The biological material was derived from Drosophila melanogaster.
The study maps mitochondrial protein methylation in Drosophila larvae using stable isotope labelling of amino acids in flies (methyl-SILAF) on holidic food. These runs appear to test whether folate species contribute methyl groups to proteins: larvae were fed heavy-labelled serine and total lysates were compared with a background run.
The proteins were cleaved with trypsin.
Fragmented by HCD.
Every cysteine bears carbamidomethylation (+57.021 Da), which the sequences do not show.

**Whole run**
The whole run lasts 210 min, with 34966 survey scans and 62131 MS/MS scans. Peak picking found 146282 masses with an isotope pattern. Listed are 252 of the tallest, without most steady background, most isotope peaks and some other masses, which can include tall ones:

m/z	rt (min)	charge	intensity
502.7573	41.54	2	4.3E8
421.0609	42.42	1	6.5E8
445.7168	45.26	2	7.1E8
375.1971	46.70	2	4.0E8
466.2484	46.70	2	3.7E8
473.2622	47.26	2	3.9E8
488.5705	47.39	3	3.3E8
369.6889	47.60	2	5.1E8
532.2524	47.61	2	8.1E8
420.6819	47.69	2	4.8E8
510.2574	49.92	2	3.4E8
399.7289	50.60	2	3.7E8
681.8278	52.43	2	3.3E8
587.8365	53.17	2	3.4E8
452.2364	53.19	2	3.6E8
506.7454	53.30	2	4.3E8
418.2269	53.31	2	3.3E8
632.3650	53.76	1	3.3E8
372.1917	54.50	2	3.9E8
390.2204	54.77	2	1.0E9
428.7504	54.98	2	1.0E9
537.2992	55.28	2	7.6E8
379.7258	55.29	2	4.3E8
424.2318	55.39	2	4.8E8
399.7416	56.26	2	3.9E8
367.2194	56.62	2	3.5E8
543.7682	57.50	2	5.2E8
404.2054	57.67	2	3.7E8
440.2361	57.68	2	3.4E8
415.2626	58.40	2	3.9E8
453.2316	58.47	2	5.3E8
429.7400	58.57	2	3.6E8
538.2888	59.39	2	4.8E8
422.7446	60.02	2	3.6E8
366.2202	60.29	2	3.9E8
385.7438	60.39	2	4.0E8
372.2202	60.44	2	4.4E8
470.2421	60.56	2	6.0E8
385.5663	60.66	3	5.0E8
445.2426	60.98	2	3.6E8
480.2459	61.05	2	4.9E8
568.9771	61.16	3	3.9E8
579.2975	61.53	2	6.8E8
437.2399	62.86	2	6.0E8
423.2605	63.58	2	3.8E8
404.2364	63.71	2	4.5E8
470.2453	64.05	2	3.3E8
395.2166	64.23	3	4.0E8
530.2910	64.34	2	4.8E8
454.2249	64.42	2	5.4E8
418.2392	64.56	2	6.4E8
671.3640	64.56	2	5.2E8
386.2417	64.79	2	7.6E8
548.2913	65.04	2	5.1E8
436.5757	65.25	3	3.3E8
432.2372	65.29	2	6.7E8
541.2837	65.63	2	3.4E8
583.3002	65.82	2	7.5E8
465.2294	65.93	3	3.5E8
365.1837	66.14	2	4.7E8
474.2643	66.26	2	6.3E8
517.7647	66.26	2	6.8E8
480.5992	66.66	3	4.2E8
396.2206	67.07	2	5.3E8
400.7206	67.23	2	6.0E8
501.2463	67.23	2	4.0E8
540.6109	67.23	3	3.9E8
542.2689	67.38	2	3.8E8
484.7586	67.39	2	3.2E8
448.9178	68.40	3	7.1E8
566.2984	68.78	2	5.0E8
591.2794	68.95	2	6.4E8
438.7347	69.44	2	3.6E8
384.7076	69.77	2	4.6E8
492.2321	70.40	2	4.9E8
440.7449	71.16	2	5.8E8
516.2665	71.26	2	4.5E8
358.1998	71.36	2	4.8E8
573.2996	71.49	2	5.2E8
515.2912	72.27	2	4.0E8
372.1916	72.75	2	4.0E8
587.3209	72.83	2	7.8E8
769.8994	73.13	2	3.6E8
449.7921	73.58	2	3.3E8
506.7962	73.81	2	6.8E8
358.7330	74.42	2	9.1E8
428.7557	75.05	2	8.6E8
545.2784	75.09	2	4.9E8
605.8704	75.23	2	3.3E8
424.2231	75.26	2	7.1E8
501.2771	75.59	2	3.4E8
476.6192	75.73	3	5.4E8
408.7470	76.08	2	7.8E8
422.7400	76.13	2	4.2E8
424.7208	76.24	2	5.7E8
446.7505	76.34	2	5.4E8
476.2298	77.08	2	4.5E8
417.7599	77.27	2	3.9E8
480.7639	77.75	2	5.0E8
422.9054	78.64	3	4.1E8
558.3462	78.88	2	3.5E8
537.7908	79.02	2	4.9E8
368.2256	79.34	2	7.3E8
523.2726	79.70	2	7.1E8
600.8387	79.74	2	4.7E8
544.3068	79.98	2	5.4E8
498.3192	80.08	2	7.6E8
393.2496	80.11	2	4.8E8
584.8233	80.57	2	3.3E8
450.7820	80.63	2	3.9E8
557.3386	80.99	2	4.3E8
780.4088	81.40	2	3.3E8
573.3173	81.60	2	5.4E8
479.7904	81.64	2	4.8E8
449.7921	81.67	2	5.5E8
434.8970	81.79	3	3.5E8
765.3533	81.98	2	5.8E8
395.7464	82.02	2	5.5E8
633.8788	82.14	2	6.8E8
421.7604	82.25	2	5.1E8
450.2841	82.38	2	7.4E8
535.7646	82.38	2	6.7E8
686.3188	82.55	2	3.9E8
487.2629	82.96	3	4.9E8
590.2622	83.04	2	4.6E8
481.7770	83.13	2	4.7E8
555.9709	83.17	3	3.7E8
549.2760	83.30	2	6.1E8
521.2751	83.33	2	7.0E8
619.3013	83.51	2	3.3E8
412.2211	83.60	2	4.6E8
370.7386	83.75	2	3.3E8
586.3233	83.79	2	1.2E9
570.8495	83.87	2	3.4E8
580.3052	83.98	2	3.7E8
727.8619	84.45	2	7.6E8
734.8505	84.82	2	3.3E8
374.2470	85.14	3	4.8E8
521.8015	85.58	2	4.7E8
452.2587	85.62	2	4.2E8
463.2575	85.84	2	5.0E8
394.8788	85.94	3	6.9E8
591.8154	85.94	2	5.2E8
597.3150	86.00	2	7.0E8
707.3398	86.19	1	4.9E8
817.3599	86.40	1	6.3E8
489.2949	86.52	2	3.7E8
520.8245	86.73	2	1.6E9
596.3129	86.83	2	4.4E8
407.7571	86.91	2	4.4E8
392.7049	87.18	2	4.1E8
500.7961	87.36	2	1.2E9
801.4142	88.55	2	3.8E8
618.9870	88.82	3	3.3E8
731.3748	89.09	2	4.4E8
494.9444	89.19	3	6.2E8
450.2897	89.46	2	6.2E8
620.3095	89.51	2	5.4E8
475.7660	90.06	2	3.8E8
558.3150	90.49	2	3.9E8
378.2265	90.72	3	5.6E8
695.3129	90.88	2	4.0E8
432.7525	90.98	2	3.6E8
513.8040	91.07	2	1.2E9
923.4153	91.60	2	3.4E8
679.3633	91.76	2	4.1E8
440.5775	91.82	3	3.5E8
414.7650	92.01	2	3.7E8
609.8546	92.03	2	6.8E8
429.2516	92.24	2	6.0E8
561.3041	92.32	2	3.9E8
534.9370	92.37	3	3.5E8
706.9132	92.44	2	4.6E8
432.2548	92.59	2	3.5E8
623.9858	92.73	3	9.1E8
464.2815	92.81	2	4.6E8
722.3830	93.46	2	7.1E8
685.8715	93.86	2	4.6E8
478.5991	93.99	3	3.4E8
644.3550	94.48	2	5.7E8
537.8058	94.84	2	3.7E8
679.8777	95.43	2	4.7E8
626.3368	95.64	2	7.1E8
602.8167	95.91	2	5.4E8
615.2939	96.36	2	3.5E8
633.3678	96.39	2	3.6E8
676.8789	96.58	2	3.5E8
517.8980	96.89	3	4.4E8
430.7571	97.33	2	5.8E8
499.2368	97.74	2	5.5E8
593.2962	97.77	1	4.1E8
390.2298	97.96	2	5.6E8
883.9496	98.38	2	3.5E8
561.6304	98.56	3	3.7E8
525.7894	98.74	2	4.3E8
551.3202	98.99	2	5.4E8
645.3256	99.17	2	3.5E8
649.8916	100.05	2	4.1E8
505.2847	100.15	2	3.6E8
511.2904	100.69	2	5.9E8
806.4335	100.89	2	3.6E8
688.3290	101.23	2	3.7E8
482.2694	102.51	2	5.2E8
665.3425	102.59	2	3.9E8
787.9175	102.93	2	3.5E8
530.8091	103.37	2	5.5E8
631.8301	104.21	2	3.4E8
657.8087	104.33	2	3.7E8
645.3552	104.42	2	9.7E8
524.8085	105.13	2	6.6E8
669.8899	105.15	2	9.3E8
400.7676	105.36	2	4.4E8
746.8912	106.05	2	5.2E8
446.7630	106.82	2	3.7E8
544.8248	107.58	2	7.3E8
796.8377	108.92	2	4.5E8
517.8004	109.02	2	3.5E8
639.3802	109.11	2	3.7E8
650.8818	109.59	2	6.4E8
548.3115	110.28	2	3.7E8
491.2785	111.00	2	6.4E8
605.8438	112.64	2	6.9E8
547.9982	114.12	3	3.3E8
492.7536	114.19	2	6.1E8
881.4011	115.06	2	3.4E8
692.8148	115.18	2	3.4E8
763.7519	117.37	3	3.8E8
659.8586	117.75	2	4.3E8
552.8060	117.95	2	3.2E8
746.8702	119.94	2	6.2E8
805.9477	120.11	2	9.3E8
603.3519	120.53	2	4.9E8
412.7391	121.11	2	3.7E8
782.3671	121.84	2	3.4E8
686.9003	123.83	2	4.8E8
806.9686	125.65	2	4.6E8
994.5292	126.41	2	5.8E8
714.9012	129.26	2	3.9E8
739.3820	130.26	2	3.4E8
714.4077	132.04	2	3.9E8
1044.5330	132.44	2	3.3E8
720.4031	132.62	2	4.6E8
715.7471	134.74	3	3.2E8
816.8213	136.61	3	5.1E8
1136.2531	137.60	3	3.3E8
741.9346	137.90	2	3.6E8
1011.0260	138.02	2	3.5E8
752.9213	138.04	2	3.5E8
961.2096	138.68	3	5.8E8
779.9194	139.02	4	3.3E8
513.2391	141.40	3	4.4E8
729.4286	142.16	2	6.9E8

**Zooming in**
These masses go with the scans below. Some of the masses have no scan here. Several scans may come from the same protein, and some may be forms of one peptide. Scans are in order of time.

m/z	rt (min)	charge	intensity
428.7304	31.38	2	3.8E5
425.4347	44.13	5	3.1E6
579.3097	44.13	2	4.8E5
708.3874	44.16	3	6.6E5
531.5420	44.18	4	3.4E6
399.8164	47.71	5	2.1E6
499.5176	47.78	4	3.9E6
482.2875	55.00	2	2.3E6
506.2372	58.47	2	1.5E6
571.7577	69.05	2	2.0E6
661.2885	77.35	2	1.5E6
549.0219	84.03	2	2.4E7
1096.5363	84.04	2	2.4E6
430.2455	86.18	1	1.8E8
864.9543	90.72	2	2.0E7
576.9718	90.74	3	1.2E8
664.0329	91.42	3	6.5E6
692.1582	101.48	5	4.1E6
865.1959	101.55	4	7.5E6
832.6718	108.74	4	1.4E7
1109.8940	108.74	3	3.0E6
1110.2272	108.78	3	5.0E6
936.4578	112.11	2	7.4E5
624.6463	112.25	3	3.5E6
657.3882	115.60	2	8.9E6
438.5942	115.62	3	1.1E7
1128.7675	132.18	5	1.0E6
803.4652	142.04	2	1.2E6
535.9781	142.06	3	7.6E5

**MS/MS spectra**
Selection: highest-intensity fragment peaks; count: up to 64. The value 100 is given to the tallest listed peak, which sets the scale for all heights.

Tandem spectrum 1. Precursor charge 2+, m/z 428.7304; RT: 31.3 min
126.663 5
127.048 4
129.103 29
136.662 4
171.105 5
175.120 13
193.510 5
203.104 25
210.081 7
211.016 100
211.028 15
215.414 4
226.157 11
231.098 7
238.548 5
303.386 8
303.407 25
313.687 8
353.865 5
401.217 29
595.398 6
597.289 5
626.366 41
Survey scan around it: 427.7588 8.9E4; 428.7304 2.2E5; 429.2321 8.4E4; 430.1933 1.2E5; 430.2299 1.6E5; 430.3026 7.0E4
What it could be:
#1 TEPKPER (0.45)
Protein: MICOS complex subunit (Mic26-27, Q9VEY5), if the peptide is right
Peak identities: y1 (175.120); y3 (401.217); y5 (626.366); y5++ (313.687); b2 (231.098); a2 (203.104)

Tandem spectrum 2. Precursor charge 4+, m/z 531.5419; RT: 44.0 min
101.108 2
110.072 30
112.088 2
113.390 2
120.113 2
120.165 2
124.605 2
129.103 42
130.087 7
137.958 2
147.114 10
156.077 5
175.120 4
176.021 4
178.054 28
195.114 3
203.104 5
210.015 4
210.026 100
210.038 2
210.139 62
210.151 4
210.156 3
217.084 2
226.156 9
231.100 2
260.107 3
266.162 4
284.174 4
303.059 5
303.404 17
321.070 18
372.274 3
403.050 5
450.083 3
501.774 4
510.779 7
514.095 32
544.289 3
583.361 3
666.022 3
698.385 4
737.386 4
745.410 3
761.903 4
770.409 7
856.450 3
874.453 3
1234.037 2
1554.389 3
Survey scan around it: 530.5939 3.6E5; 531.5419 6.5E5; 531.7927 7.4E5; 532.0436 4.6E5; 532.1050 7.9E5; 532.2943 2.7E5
What it could be:
#1 KTEPKPERHPPQDSVLHK (0.90)
Protein: MICOS complex subunit (Mic26-27, Q9VEY5)
Peak identities: y1 (147.114); y2 (284.174); y5 (583.361); y6 (698.385); y9++ (510.779); y13++ (770.409); y1-H2O (129.103); y1-NH3 (130.087); y2-H2O (266.162); y9-H2O++ (501.774); b13-H2O++ (761.903); a1 (101.108); imm(H) (110.072); imm(R-NH3) (112.088)

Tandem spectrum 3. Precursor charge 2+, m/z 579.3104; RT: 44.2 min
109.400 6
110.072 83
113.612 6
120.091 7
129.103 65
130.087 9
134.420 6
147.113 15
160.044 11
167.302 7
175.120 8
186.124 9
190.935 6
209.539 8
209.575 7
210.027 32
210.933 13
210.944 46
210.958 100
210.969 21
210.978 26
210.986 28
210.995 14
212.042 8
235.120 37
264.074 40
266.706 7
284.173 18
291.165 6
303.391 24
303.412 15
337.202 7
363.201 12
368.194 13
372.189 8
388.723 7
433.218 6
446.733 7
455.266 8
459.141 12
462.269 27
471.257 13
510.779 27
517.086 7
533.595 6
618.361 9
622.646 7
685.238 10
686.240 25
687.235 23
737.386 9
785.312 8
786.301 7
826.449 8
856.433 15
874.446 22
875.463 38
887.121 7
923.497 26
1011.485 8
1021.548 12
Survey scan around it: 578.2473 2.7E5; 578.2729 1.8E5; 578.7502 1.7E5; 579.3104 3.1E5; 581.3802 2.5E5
Relative to scan 2, the neutral mass is about 965.53 Da lighter. Recurring here: that scan's y1, y2 and y9++.
What it could be:
#1 HPPQDSVLHK (0.99)
Protein: MICOS complex subunit (Mic26-27, Q9VEY5)
Peak identities: y1 (147.113); y2 (284.173); y7 (826.449); y8 (923.497); y9++ (510.779); b2 (235.120); b8 (874.446); y1-H2O (129.103); y1-NH3 (130.087); b8-H2O (856.433); imm(H) (110.072)

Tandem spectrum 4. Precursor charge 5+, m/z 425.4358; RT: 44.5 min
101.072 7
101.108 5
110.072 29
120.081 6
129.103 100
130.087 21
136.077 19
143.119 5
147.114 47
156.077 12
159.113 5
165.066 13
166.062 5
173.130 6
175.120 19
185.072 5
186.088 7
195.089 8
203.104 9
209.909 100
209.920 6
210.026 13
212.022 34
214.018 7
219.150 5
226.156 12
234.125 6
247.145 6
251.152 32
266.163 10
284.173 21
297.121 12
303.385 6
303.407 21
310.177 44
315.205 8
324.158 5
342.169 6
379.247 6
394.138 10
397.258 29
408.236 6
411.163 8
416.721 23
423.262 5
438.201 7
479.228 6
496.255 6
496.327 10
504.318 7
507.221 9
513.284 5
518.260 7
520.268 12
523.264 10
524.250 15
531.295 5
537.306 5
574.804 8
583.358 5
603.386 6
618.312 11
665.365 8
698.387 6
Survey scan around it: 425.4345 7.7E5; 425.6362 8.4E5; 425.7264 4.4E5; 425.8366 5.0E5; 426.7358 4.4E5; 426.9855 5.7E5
The same neutral mass as scan 2, at another charge. Shared peaks include scan 2's y1, y2, y5 and y6.
What it could be:
#1 KTEPKPERHPPQDSVLHK (0.90)
Protein: MICOS complex subunit (Mic26-27, Q9VEY5)
Peak identities: y1 (147.114); y2 (284.173); y3 (397.258); y4 (496.327); y5 (583.358); y6 (698.387); y1-H2O (129.103); y1-NH3 (130.087); y2-H2O (266.163); y3-H2O (379.247); b3-NH3 (342.169); a1 (101.108); imm(Q) (101.072); imm(H) (110.072)

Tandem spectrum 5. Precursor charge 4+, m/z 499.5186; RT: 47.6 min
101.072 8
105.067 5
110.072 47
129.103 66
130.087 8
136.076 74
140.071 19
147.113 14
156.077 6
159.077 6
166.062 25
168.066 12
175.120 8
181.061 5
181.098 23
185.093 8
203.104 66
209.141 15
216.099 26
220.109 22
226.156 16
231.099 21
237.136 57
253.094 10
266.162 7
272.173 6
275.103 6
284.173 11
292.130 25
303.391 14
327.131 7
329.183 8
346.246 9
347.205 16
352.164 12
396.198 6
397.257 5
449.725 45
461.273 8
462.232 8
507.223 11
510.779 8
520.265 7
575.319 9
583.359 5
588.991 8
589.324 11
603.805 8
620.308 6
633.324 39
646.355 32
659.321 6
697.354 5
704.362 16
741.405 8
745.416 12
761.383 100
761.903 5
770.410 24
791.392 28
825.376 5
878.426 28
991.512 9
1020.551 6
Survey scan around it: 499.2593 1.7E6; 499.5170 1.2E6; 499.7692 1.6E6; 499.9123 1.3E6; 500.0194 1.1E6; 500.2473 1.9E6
Relative to scan 2, the neutral mass is about 128.09 Da lighter. The peaks in common include that scan's y1, y2, y5, y9++ and y13++.
What it could be:
#1 TEPKPERHPPQDSVLHK (0.90)
Protein: MICOS complex subunit (Mic26-27, Q9VEY5)
Peak identities: y1 (147.113); y2 (284.173); y3 (397.257); y5 (583.359); y9 (1020.551); y9++ (510.779); y13++ (770.410); y15+++ (588.991); b2 (231.099); y1-H2O (129.103); y1-NH3 (130.087); y2-H2O (266.162); y13-NH3++ (761.903); b14-NH3++ (791.392); a2 (203.104); int PERH (520.265); int PKPERH (745.416); imm(Q) (101.072); imm(H) (110.072); y15+++ iso1 (589.324)
Further peaks fit a co-eluting peptide: YQSQLSSAGDDKAK (3+), giving b2 (292.130); y3 (346.246); y4 (461.273); b4 (507.223); b5 (620.308); y6 (633.324); y7 (704.362); y9 (878.426); y10 (991.512)

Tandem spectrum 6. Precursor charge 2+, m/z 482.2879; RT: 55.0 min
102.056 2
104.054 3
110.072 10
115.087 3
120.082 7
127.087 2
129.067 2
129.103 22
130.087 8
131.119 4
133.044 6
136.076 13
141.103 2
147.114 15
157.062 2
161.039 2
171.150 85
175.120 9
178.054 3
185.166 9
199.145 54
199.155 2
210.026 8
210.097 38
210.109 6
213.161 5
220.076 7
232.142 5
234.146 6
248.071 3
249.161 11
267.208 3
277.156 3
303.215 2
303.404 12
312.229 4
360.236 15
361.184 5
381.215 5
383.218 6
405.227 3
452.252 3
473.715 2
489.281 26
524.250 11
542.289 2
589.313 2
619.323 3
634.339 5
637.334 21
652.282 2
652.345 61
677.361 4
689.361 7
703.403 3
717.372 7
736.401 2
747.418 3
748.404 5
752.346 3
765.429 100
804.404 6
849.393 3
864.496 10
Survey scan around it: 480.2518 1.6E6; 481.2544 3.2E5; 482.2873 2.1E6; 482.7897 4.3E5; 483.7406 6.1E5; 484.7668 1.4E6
What it could be:
#1 VVLYEGRK (0.99)
Protein: MICOS complex subunit (Mic26-27, Q9VEY5)
Peak identities: y1 (147.114); y2 (303.215); y3 (360.236); y4 (489.281); y5 (652.345); y6 (765.429); y6++ (383.218); y7 (864.496); b2 (199.145); b3 (312.229); y1-H2O (129.103); y1-NH3 (130.087); y5-H2O (634.339); y6-H2O (747.418); y6-NH3 (748.404); a2 (171.150); int VL-CO (185.166); int VL (213.161); int LY-CO (249.161); int LY (277.156); imm(E) (102.056); imm(Y) (136.076)

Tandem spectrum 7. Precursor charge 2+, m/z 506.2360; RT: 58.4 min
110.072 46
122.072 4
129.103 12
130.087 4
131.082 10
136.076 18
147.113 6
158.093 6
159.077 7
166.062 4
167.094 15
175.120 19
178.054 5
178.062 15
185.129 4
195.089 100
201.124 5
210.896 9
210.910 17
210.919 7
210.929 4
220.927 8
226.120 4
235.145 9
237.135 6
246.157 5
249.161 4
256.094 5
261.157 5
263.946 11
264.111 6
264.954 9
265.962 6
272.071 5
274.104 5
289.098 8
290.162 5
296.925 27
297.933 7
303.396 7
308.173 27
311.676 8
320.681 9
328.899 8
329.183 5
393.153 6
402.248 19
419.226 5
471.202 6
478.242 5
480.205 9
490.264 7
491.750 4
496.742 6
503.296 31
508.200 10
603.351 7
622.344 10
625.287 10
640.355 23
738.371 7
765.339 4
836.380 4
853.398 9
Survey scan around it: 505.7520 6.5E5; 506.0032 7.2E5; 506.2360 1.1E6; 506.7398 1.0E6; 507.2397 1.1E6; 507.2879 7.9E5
What it could be:
#1 ASDLYDEAK (0.70)
Protein: MICOS complex subunit (Mic26-27, Q9VEY5), if the peptide is right
Peak identities: y1 (147.113); y5 (625.287); y6 (738.371); y7 (853.398); b2 (159.077); b3 (274.104); y1-H2O (129.103); y1-NH3 (130.087); y2-NH3 (201.124); y3-H2O (329.183); b3-H2O (256.094); a2 (131.082); imm(Y) (136.076)

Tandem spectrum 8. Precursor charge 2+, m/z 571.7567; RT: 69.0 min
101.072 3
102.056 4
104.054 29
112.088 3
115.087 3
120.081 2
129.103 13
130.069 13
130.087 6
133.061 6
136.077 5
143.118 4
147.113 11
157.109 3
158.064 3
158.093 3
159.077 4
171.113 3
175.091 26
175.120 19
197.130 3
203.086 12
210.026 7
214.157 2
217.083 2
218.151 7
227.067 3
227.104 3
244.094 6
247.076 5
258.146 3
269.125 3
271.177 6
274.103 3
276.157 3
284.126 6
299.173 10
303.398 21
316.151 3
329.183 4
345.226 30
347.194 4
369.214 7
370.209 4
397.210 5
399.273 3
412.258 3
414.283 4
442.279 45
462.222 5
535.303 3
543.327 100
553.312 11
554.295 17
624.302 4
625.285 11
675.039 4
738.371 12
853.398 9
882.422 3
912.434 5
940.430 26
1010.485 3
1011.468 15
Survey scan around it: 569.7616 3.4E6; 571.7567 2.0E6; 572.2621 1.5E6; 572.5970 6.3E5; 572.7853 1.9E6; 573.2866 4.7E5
What it could be:
#1 MASDLYDEAK (0.99)
Protein: MICOS complex subunit (Mic26-27, Q9VEY5)
Peak identities: y1 (147.113); y2 (218.151); y3 (347.194); y4 (462.222); y5 (625.285); y6 (738.371); y7 (853.398); y8 (940.430); y9 (1011.468); b2 (203.086); y1-H2O (129.103); y1-NH3 (130.087); y3-H2O (329.183); a2 (175.091); int ASD (274.103); int SDL (316.151); imm(E) (102.056); imm(M) (104.054); imm(Y) (136.077)

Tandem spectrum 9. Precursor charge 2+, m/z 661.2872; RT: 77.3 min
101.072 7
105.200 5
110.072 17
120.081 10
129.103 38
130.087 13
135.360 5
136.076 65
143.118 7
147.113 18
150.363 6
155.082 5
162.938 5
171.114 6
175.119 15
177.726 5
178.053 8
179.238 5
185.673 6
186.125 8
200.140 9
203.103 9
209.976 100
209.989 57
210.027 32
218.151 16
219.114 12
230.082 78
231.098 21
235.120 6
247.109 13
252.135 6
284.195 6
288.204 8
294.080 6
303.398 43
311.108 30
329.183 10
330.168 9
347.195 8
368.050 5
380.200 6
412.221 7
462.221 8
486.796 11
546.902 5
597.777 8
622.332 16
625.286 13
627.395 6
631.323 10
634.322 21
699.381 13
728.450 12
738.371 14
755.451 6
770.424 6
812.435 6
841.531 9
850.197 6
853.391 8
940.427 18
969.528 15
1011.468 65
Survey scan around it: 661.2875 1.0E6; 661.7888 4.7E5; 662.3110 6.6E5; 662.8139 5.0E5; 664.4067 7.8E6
Relative to scan 8, this peptide measures about 179.06 Da heavier. Recurring here: scan 8's y2, y3, y4, y5, y6, y7, y8 and y9.
What it could be:
#1 YM(+15.99)ASDLYDEAK (0.99)
Protein: MICOS complex subunit (Mic26-27, Q9VEY5)
Peak identities: y1 (147.113); y2 (218.151); y3 (347.195); y4 (462.221); y5 (625.286); y6 (738.371); y7 (853.391); y8 (940.427); y9 (1011.468); b2 (311.108); y1-H2O (129.103); y1-NH3 (130.087); y2-H2O (200.140); y3-H2O (329.183); y3-NH3 (330.168); b2-CH4SO (247.109); imm(Y) (136.076)

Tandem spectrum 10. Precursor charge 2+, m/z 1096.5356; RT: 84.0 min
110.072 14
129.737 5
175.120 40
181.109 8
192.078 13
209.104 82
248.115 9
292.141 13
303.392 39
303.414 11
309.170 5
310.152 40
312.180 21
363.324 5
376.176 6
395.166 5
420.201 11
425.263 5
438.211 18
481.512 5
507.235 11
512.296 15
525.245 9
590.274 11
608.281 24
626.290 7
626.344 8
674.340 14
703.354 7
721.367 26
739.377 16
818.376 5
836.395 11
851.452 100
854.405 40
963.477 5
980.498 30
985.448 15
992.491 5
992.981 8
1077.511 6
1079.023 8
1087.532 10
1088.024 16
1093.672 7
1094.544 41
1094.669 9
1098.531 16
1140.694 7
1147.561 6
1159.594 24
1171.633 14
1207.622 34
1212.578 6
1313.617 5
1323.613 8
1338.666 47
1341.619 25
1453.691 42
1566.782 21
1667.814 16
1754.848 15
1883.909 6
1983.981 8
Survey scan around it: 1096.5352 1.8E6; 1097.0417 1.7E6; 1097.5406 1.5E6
What it could be:
#1 AHTQSTIDMLNEPQNSLHR (0.99)
Protein: MICOS complex subunit (Mic26-27, Q9VEY5)
Peak identities: y1 (175.120); y2 (312.180); y3 (425.263); y4 (512.296); y5 (626.344); y7 (851.452); y8 (980.498); y9 (1094.544); y10 (1207.622); y11 (1338.666); y12 (1453.691); y13 (1566.782); y14 (1667.814); y15 (1754.848); y17 (1983.981); y17++ (992.491); b2 (209.104); b3 (310.152); b4 (438.211); b5 (525.245); b6 (626.290); b7 (739.377); b8 (854.405); b9 (985.448); b10 (1098.531); b11 (1212.578); b12 (1341.619); y8-NH3 (963.477); y9-NH3 (1077.511); b3-H2O (292.141); b4-H2O (420.201); b5-H2O (507.235); b6-H2O (608.281); b7-H2O (721.367); b8-H2O (836.395); b12-H2O (1323.613); a2 (181.109); a12 (1313.617); parent-H2O++ (1087.532); parent-NH3++ (1088.024); imm(H) (110.072)

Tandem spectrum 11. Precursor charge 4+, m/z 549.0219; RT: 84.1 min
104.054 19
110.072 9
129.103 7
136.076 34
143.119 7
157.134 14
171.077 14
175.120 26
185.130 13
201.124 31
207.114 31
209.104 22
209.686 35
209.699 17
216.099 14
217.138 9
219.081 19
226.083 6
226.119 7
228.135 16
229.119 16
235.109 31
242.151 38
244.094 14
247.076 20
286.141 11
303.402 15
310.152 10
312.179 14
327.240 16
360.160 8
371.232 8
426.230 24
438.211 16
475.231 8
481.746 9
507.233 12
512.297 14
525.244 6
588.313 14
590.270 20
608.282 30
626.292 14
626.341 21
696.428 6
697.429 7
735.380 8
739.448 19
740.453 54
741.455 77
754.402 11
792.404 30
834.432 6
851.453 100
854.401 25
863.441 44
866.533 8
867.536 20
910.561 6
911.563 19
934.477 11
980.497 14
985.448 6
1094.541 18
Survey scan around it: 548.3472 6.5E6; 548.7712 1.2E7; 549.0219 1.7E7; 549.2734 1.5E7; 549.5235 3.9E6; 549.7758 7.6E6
What it could be:
#1 AHTQSTIDMLNEPQNSLHR selected as M+1 (0.99)
Protein: MICOS complex subunit (Mic26-27, Q9VEY5)
Peak identities: y1 (175.120); y2 (312.179); y4 (512.297); y5 (626.341); y6 (754.402); y7 (851.453); y7++ (426.230); y8 (980.497); y9 (1094.541); b2 (209.104); b3 (310.152); b4 (438.211); b5 (525.244); b6 (626.292); b8 (854.401); b9 (985.448); y7-NH3 (834.432); y8-H2O++ (481.746); b5-H2O (507.233); b6-H2O (608.282); int IDM (360.160); imm(M) (104.054); imm(H) (110.072)

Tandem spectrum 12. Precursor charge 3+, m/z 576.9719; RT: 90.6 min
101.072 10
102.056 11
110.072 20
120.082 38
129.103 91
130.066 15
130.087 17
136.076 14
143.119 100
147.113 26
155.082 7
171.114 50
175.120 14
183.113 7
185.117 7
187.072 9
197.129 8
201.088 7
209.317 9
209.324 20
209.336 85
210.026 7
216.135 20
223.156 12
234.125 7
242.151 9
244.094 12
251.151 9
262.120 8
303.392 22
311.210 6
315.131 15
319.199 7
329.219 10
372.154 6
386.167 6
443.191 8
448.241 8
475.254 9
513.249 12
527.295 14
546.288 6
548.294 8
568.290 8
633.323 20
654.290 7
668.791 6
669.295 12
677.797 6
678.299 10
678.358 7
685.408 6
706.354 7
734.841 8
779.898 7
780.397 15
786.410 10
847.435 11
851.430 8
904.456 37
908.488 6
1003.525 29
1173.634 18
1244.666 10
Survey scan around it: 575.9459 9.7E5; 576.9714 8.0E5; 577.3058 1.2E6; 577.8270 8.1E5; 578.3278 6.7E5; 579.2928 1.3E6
What it could be:
#1 AVADQAGIVGHYVETAK (0.99)
Protein: MICOS complex subunit (Mic26-27, Q9VEY5)
Peak identities: y1 (147.113); y3 (319.199); y4 (448.241); y7 (847.435); y8 (904.456); y9 (1003.525); y11 (1173.634); y12 (1244.666); y15++ (779.898); b2 (171.114); b3 (242.151); y1-H2O (129.103); y1-NH3 (130.087); y13-NH3++ (678.358); a2 (143.119); int ADQ (315.131); int DQAG (372.154); int ADQA (386.167); imm(Q) (101.072); imm(E) (102.056); imm(H) (110.072); imm(Y) (136.076)

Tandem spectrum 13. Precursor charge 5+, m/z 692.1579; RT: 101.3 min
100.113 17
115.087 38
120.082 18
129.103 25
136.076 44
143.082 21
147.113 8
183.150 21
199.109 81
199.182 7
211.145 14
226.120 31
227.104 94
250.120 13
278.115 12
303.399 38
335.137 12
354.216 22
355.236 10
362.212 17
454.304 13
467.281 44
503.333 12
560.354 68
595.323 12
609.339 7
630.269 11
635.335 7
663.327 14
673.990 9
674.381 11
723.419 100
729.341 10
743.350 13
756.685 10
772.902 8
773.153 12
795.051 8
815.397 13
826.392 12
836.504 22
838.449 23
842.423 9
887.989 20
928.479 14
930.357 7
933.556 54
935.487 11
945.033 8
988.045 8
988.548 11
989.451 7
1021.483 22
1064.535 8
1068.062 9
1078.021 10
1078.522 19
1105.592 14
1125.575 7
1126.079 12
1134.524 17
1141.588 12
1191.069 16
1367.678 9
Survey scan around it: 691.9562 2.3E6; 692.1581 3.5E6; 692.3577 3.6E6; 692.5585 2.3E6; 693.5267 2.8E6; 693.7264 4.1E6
What it could be:
#1 AAPEPQKPASSAADCSLVCRPSELPIYGSLRK selected as M+1 (0.90)
Protein: MICOS complex subunit (Mic26-27, Q9VEY5)
Peak identities: y1 (147.113); y4 (503.333); y5 (560.354); y6 (723.419); y6++ (362.212); y7 (836.504); y8 (933.556); y8++ (467.281); y14++ (838.449); y15++ (887.989); y17++ (988.045); y18++ (1068.062); y19++ (1125.575); b2 (143.082); b11 (1064.535); y1-H2O (129.103); a2 (115.087); int PQK (354.216); int PQKPAS (609.339); imm(Y) (136.076); y17++ iso1 (988.548); y19++ iso1 (1126.079)

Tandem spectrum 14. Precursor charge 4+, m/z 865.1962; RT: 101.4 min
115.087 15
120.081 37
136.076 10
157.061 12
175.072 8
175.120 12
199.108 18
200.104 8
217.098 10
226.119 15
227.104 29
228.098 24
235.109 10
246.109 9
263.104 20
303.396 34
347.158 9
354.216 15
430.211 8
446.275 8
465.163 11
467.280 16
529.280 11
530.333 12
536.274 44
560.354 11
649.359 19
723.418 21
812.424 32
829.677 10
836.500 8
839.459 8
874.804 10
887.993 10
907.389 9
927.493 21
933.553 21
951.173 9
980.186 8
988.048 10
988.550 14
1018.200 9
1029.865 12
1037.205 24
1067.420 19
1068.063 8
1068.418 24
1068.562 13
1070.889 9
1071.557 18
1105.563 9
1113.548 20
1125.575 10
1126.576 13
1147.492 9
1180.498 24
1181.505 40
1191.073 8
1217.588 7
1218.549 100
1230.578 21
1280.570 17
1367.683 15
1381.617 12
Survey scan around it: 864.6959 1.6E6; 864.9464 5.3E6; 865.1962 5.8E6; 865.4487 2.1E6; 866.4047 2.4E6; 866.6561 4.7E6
What it could be:
#1 AAPEPQKPASSAADCSLVCRPSELPIYGSLRK selected as M+2 (0.90)
Protein: MICOS complex subunit (Mic26-27, Q9VEY5)
Peak identities: y5 (560.354); y6 (723.418); y7 (836.500); y8 (933.553); y8++ (467.280); y15++ (887.993); y17++ (988.048); y18++ (1068.063); y19++ (1125.575); y25++ (1367.683); y28+++ (1029.865); a2 (115.087); imm(Y) (136.076); y17++ iso1 (988.550); y18++ iso1 (1068.562)

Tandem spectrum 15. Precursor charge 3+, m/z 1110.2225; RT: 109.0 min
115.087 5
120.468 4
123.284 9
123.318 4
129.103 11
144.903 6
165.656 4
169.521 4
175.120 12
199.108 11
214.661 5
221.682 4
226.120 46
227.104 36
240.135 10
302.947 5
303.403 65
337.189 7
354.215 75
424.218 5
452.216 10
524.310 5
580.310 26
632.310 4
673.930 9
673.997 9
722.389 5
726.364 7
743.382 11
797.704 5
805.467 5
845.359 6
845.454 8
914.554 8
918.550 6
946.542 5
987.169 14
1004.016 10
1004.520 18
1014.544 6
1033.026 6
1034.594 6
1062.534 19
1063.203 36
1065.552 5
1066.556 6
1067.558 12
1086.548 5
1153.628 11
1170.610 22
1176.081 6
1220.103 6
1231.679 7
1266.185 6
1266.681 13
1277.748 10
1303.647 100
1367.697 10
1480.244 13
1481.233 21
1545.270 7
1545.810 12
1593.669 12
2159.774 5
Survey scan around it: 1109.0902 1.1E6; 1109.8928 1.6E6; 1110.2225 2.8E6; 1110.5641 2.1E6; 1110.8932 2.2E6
What it could be:
#1 AAPEPQKPASSAADCSLVCRPSELPIYGSLR selected as M+1 (0.90)
Protein: MICOS complex subunit (Mic26-27, Q9VEY5)
Peak identities: y1 (175.120); y7 (805.467); y8 (918.550); y11 (1231.679); y17++ (1004.016); y21++ (1176.081); y24++ (1303.647); y25++ (1367.697); y27++ (1480.244); y29+++ (1062.534); b3 (240.135); b7 (722.389); a2 (115.087); int PQK (354.215); int PEPQ (452.216); int PEPQK (580.310); y17++ iso1 (1004.520)

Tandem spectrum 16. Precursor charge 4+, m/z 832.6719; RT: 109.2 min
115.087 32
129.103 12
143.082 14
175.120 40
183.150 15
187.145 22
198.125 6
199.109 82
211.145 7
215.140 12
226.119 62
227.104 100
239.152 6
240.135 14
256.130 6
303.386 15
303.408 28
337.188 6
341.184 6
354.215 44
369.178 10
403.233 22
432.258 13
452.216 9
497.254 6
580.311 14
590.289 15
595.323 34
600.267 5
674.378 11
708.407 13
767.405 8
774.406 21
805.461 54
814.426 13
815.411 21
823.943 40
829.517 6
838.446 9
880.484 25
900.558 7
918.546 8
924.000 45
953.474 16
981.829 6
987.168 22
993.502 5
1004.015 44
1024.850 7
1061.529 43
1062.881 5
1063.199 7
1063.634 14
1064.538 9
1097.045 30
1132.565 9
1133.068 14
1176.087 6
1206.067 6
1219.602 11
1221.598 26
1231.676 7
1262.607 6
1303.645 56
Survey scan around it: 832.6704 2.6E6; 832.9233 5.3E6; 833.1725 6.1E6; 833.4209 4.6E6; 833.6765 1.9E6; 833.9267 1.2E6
What it could be:
#1 AAPEPQKPASSAADCSLVCRPSELPIYGSLR (0.99)
Protein: MICOS complex subunit (Mic26-27, Q9VEY5)
Peak identities: y1 (175.120); y4 (432.258); y5 (595.323); y6 (708.407); y7 (805.461); y7++ (403.233); y8 (918.546); y11 (1231.676); y13++ (774.406); y14++ (823.943); y15++ (880.484); y16++ (924.000); y17++ (1004.015); y18++ (1061.529); y19++ (1097.045); y20++ (1132.565); y21++ (1176.087); y22++ (1219.602); y24++ (1303.645); y27+++ (987.168); b2 (143.082); b3 (240.135); b4 (369.178); b11 (1064.538); a2 (115.087); a4 (341.184); int LP-CO (183.150); int PQ-CO (198.125); int PE-CO (199.109); int LP (211.145); int PQ (226.119); int PE (227.104); int PAS (256.130); int PQK (354.215); int PEPQ (452.216); int PEPQK (580.311); y20++ iso1 (1133.068)

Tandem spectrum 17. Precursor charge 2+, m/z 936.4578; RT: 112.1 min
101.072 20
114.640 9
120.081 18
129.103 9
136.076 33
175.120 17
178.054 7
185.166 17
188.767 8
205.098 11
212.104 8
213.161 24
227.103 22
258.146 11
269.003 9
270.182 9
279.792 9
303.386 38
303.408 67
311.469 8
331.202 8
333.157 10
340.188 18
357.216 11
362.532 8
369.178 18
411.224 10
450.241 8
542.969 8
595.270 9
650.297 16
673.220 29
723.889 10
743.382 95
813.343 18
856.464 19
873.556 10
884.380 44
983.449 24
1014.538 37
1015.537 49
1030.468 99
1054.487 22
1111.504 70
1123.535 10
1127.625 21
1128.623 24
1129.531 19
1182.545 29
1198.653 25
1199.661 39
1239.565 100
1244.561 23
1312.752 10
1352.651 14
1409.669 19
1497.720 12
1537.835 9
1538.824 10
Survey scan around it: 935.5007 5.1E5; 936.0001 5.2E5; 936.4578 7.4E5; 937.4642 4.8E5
What it could be:
#1 VLYSGIGAGAVASMCYPR (0.90)
Protein: MICOS complex subunit (Mic26-27, Q9VEY5)
Peak identities: y1 (175.120); y4 (595.270); y6 (813.343); y7 (884.380); y8 (983.449); y9 (1054.487); y10 (1111.504); y11 (1182.545); y12 (1239.565); y13 (1352.651); y14 (1409.669); b2 (213.161); a2 (185.166); int SGI (258.146); imm(Y) (136.076)

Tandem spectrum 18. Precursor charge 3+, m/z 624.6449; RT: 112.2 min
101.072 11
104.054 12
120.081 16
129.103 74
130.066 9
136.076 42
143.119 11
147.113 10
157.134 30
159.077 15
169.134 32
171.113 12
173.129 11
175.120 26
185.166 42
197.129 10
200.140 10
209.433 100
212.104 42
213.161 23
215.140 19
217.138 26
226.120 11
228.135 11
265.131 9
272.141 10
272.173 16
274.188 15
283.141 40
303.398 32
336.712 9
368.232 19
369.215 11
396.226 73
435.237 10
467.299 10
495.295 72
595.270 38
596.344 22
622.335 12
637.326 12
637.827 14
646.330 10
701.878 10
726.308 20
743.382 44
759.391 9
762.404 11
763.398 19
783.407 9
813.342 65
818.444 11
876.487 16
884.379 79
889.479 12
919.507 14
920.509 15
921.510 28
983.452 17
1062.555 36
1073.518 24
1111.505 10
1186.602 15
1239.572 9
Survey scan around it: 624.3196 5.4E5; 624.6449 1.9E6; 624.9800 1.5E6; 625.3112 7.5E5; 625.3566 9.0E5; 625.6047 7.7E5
Same neutral mass as scan 17, in a different charge state and at about the same time. The peaks in common include scan 17's b2, y1, y4, y6, y7, y8, y10 and y12.
What it could be:
#1 VLYSGIGAGAVASMCYPR (0.99)
Protein: MICOS complex subunit (Mic26-27, Q9VEY5)
Peak identities: y1 (175.120); y2 (272.173); y3 (435.237); y4 (595.270); y5 (726.308); y6 (813.342); y7 (884.379); y8 (983.452); y10 (1111.505); y12 (1239.572); b2 (213.161); b9 (818.444); b10 (889.479); a2 (185.166); int GIG (228.135); imm(M) (104.054); imm(Y) (136.076)

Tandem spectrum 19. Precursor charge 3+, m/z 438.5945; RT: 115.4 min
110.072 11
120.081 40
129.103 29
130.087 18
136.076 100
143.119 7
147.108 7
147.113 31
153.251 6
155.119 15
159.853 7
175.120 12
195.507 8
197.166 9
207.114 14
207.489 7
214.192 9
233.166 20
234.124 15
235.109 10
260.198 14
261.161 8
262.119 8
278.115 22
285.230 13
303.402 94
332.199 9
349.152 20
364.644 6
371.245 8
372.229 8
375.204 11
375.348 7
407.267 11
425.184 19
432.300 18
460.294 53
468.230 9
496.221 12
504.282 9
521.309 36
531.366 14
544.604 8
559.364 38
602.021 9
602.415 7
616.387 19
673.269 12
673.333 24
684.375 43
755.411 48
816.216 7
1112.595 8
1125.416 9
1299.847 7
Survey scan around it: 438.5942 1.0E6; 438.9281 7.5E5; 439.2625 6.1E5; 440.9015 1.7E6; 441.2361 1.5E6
What it could be:
#1 KIFAVAYNFIK (0.99)
Protein: MICOS complex subunit (Mic26-27, Q9VEY5)
Peak identities: y1 (147.113); y2 (260.198); y3 (407.267); y4 (521.309); y4++ (261.161); y5 (684.375); y6 (755.411); b4 (460.294); b5 (559.364); y1-H2O (129.103); y1-NH3 (130.087); y4-NH3 (504.282); b3-H2O (371.245); b3-NH3 (372.229); a2 (214.192); a4 (432.300); a5 (531.366); int AY-CO (207.114); int NF-CO (234.124); int AY (235.109); int NF (262.119); int YN (278.115); int IFA (332.199); int AYN (349.152); int NFI (375.204); int YNF (425.184); int AYNF (496.221); imm(F) (120.081); imm(Y) (136.076)

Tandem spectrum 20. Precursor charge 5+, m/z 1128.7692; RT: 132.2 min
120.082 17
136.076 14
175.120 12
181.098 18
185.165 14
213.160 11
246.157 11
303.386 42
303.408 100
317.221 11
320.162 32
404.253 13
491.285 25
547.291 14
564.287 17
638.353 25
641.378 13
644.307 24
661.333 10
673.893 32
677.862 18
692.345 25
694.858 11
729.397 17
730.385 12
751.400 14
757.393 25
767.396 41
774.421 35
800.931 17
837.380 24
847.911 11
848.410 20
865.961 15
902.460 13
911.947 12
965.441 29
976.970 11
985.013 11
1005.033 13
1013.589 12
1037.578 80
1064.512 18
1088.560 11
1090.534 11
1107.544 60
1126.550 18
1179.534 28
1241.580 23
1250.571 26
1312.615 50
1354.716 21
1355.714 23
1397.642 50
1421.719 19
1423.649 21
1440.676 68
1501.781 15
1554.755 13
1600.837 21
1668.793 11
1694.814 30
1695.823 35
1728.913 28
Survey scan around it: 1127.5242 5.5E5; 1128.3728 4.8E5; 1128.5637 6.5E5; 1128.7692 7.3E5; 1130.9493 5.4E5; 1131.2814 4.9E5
What it could be: not identified

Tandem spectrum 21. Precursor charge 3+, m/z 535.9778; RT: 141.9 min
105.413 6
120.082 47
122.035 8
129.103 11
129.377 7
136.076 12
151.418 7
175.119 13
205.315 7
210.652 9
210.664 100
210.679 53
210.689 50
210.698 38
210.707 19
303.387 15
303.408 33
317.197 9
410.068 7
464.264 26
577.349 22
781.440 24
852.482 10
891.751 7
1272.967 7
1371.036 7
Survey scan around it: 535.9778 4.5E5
What it could be:
#1 SGAIVVGGLAGFIFAAR (0.90)
Protein: MICOS complex subunit (Mic26-27, Q9VEY5)
Peak identities: y1 (175.119); y3 (317.197); y4 (464.264); y5 (577.349); y7 (781.440); y8 (852.482); imm(F) (120.082)

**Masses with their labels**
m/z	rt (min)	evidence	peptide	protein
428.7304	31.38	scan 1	TEPKPER (only a guess)	Mic26-27, if the peptide is right
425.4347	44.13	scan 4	KTEPKPERHPPQDSVLHK	Mic26-27
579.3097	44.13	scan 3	HPPQDSVLHK	Mic26-27
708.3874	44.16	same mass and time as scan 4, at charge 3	KTEPKPERHPPQDSVLHK	Mic26-27
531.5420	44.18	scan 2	KTEPKPERHPPQDSVLHK	Mic26-27
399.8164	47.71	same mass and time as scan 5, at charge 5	TEPKPERHPPQDSVLHK	Mic26-27
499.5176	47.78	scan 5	TEPKPERHPPQDSVLHK	Mic26-27
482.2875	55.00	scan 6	VVLYEGRK	Mic26-27
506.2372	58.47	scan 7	ASDLYDEAK (uncertain)	Mic26-27, if the peptide is right
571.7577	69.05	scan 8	MASDLYDEAK	Mic26-27
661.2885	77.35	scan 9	YM(+15.99)ASDLYDEAK	Mic26-27
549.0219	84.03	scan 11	AHTQSTIDMLNEPQNSLHR selected as M+1	Mic26-27
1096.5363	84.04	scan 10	AHTQSTIDMLNEPQNSLHR	Mic26-27
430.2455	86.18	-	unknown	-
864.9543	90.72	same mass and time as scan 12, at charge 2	AVADQAGIVGHYVETAK	Mic26-27
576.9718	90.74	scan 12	AVADQAGIVGHYVETAK	Mic26-27
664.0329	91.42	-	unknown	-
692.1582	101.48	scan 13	AAPEPQKPASSAADCSLVCRPSELPIYGSLRK selected as M+1	Mic26-27
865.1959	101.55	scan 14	AAPEPQKPASSAADCSLVCRPSELPIYGSLRK selected as M+2	Mic26-27
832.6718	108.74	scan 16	AAPEPQKPASSAADCSLVCRPSELPIYGSLR	Mic26-27
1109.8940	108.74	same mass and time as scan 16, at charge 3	AAPEPQKPASSAADCSLVCRPSELPIYGSLR	Mic26-27
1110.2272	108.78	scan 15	AAPEPQKPASSAADCSLVCRPSELPIYGSLR selected as M+1	Mic26-27
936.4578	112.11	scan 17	VLYSGIGAGAVASMCYPR	Mic26-27
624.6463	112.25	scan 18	VLYSGIGAGAVASMCYPR	Mic26-27
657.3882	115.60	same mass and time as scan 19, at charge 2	KIFAVAYNFIK	Mic26-27
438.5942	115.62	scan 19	KIFAVAYNFIK	Mic26-27
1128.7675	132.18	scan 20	unknown	-
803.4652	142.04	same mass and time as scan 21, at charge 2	SGAIVVGGLAGFIFAAR	Mic26-27
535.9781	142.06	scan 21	SGAIVVGGLAGFIFAAR	Mic26-27

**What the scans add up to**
- Scans 2, 3, 4, 5, 6, 8, 9, 10, 11, 12, 13, 14, 15, 16, 17, 18, 19 and 21: 13 peptides of MICOS complex subunit (Mic26-27, Q9VEY5). These scans cover residues 18-66, 85-137, 144-161, 169-186 and 208-218 of its 226 residues. Scans 1 and 7 may belong here too.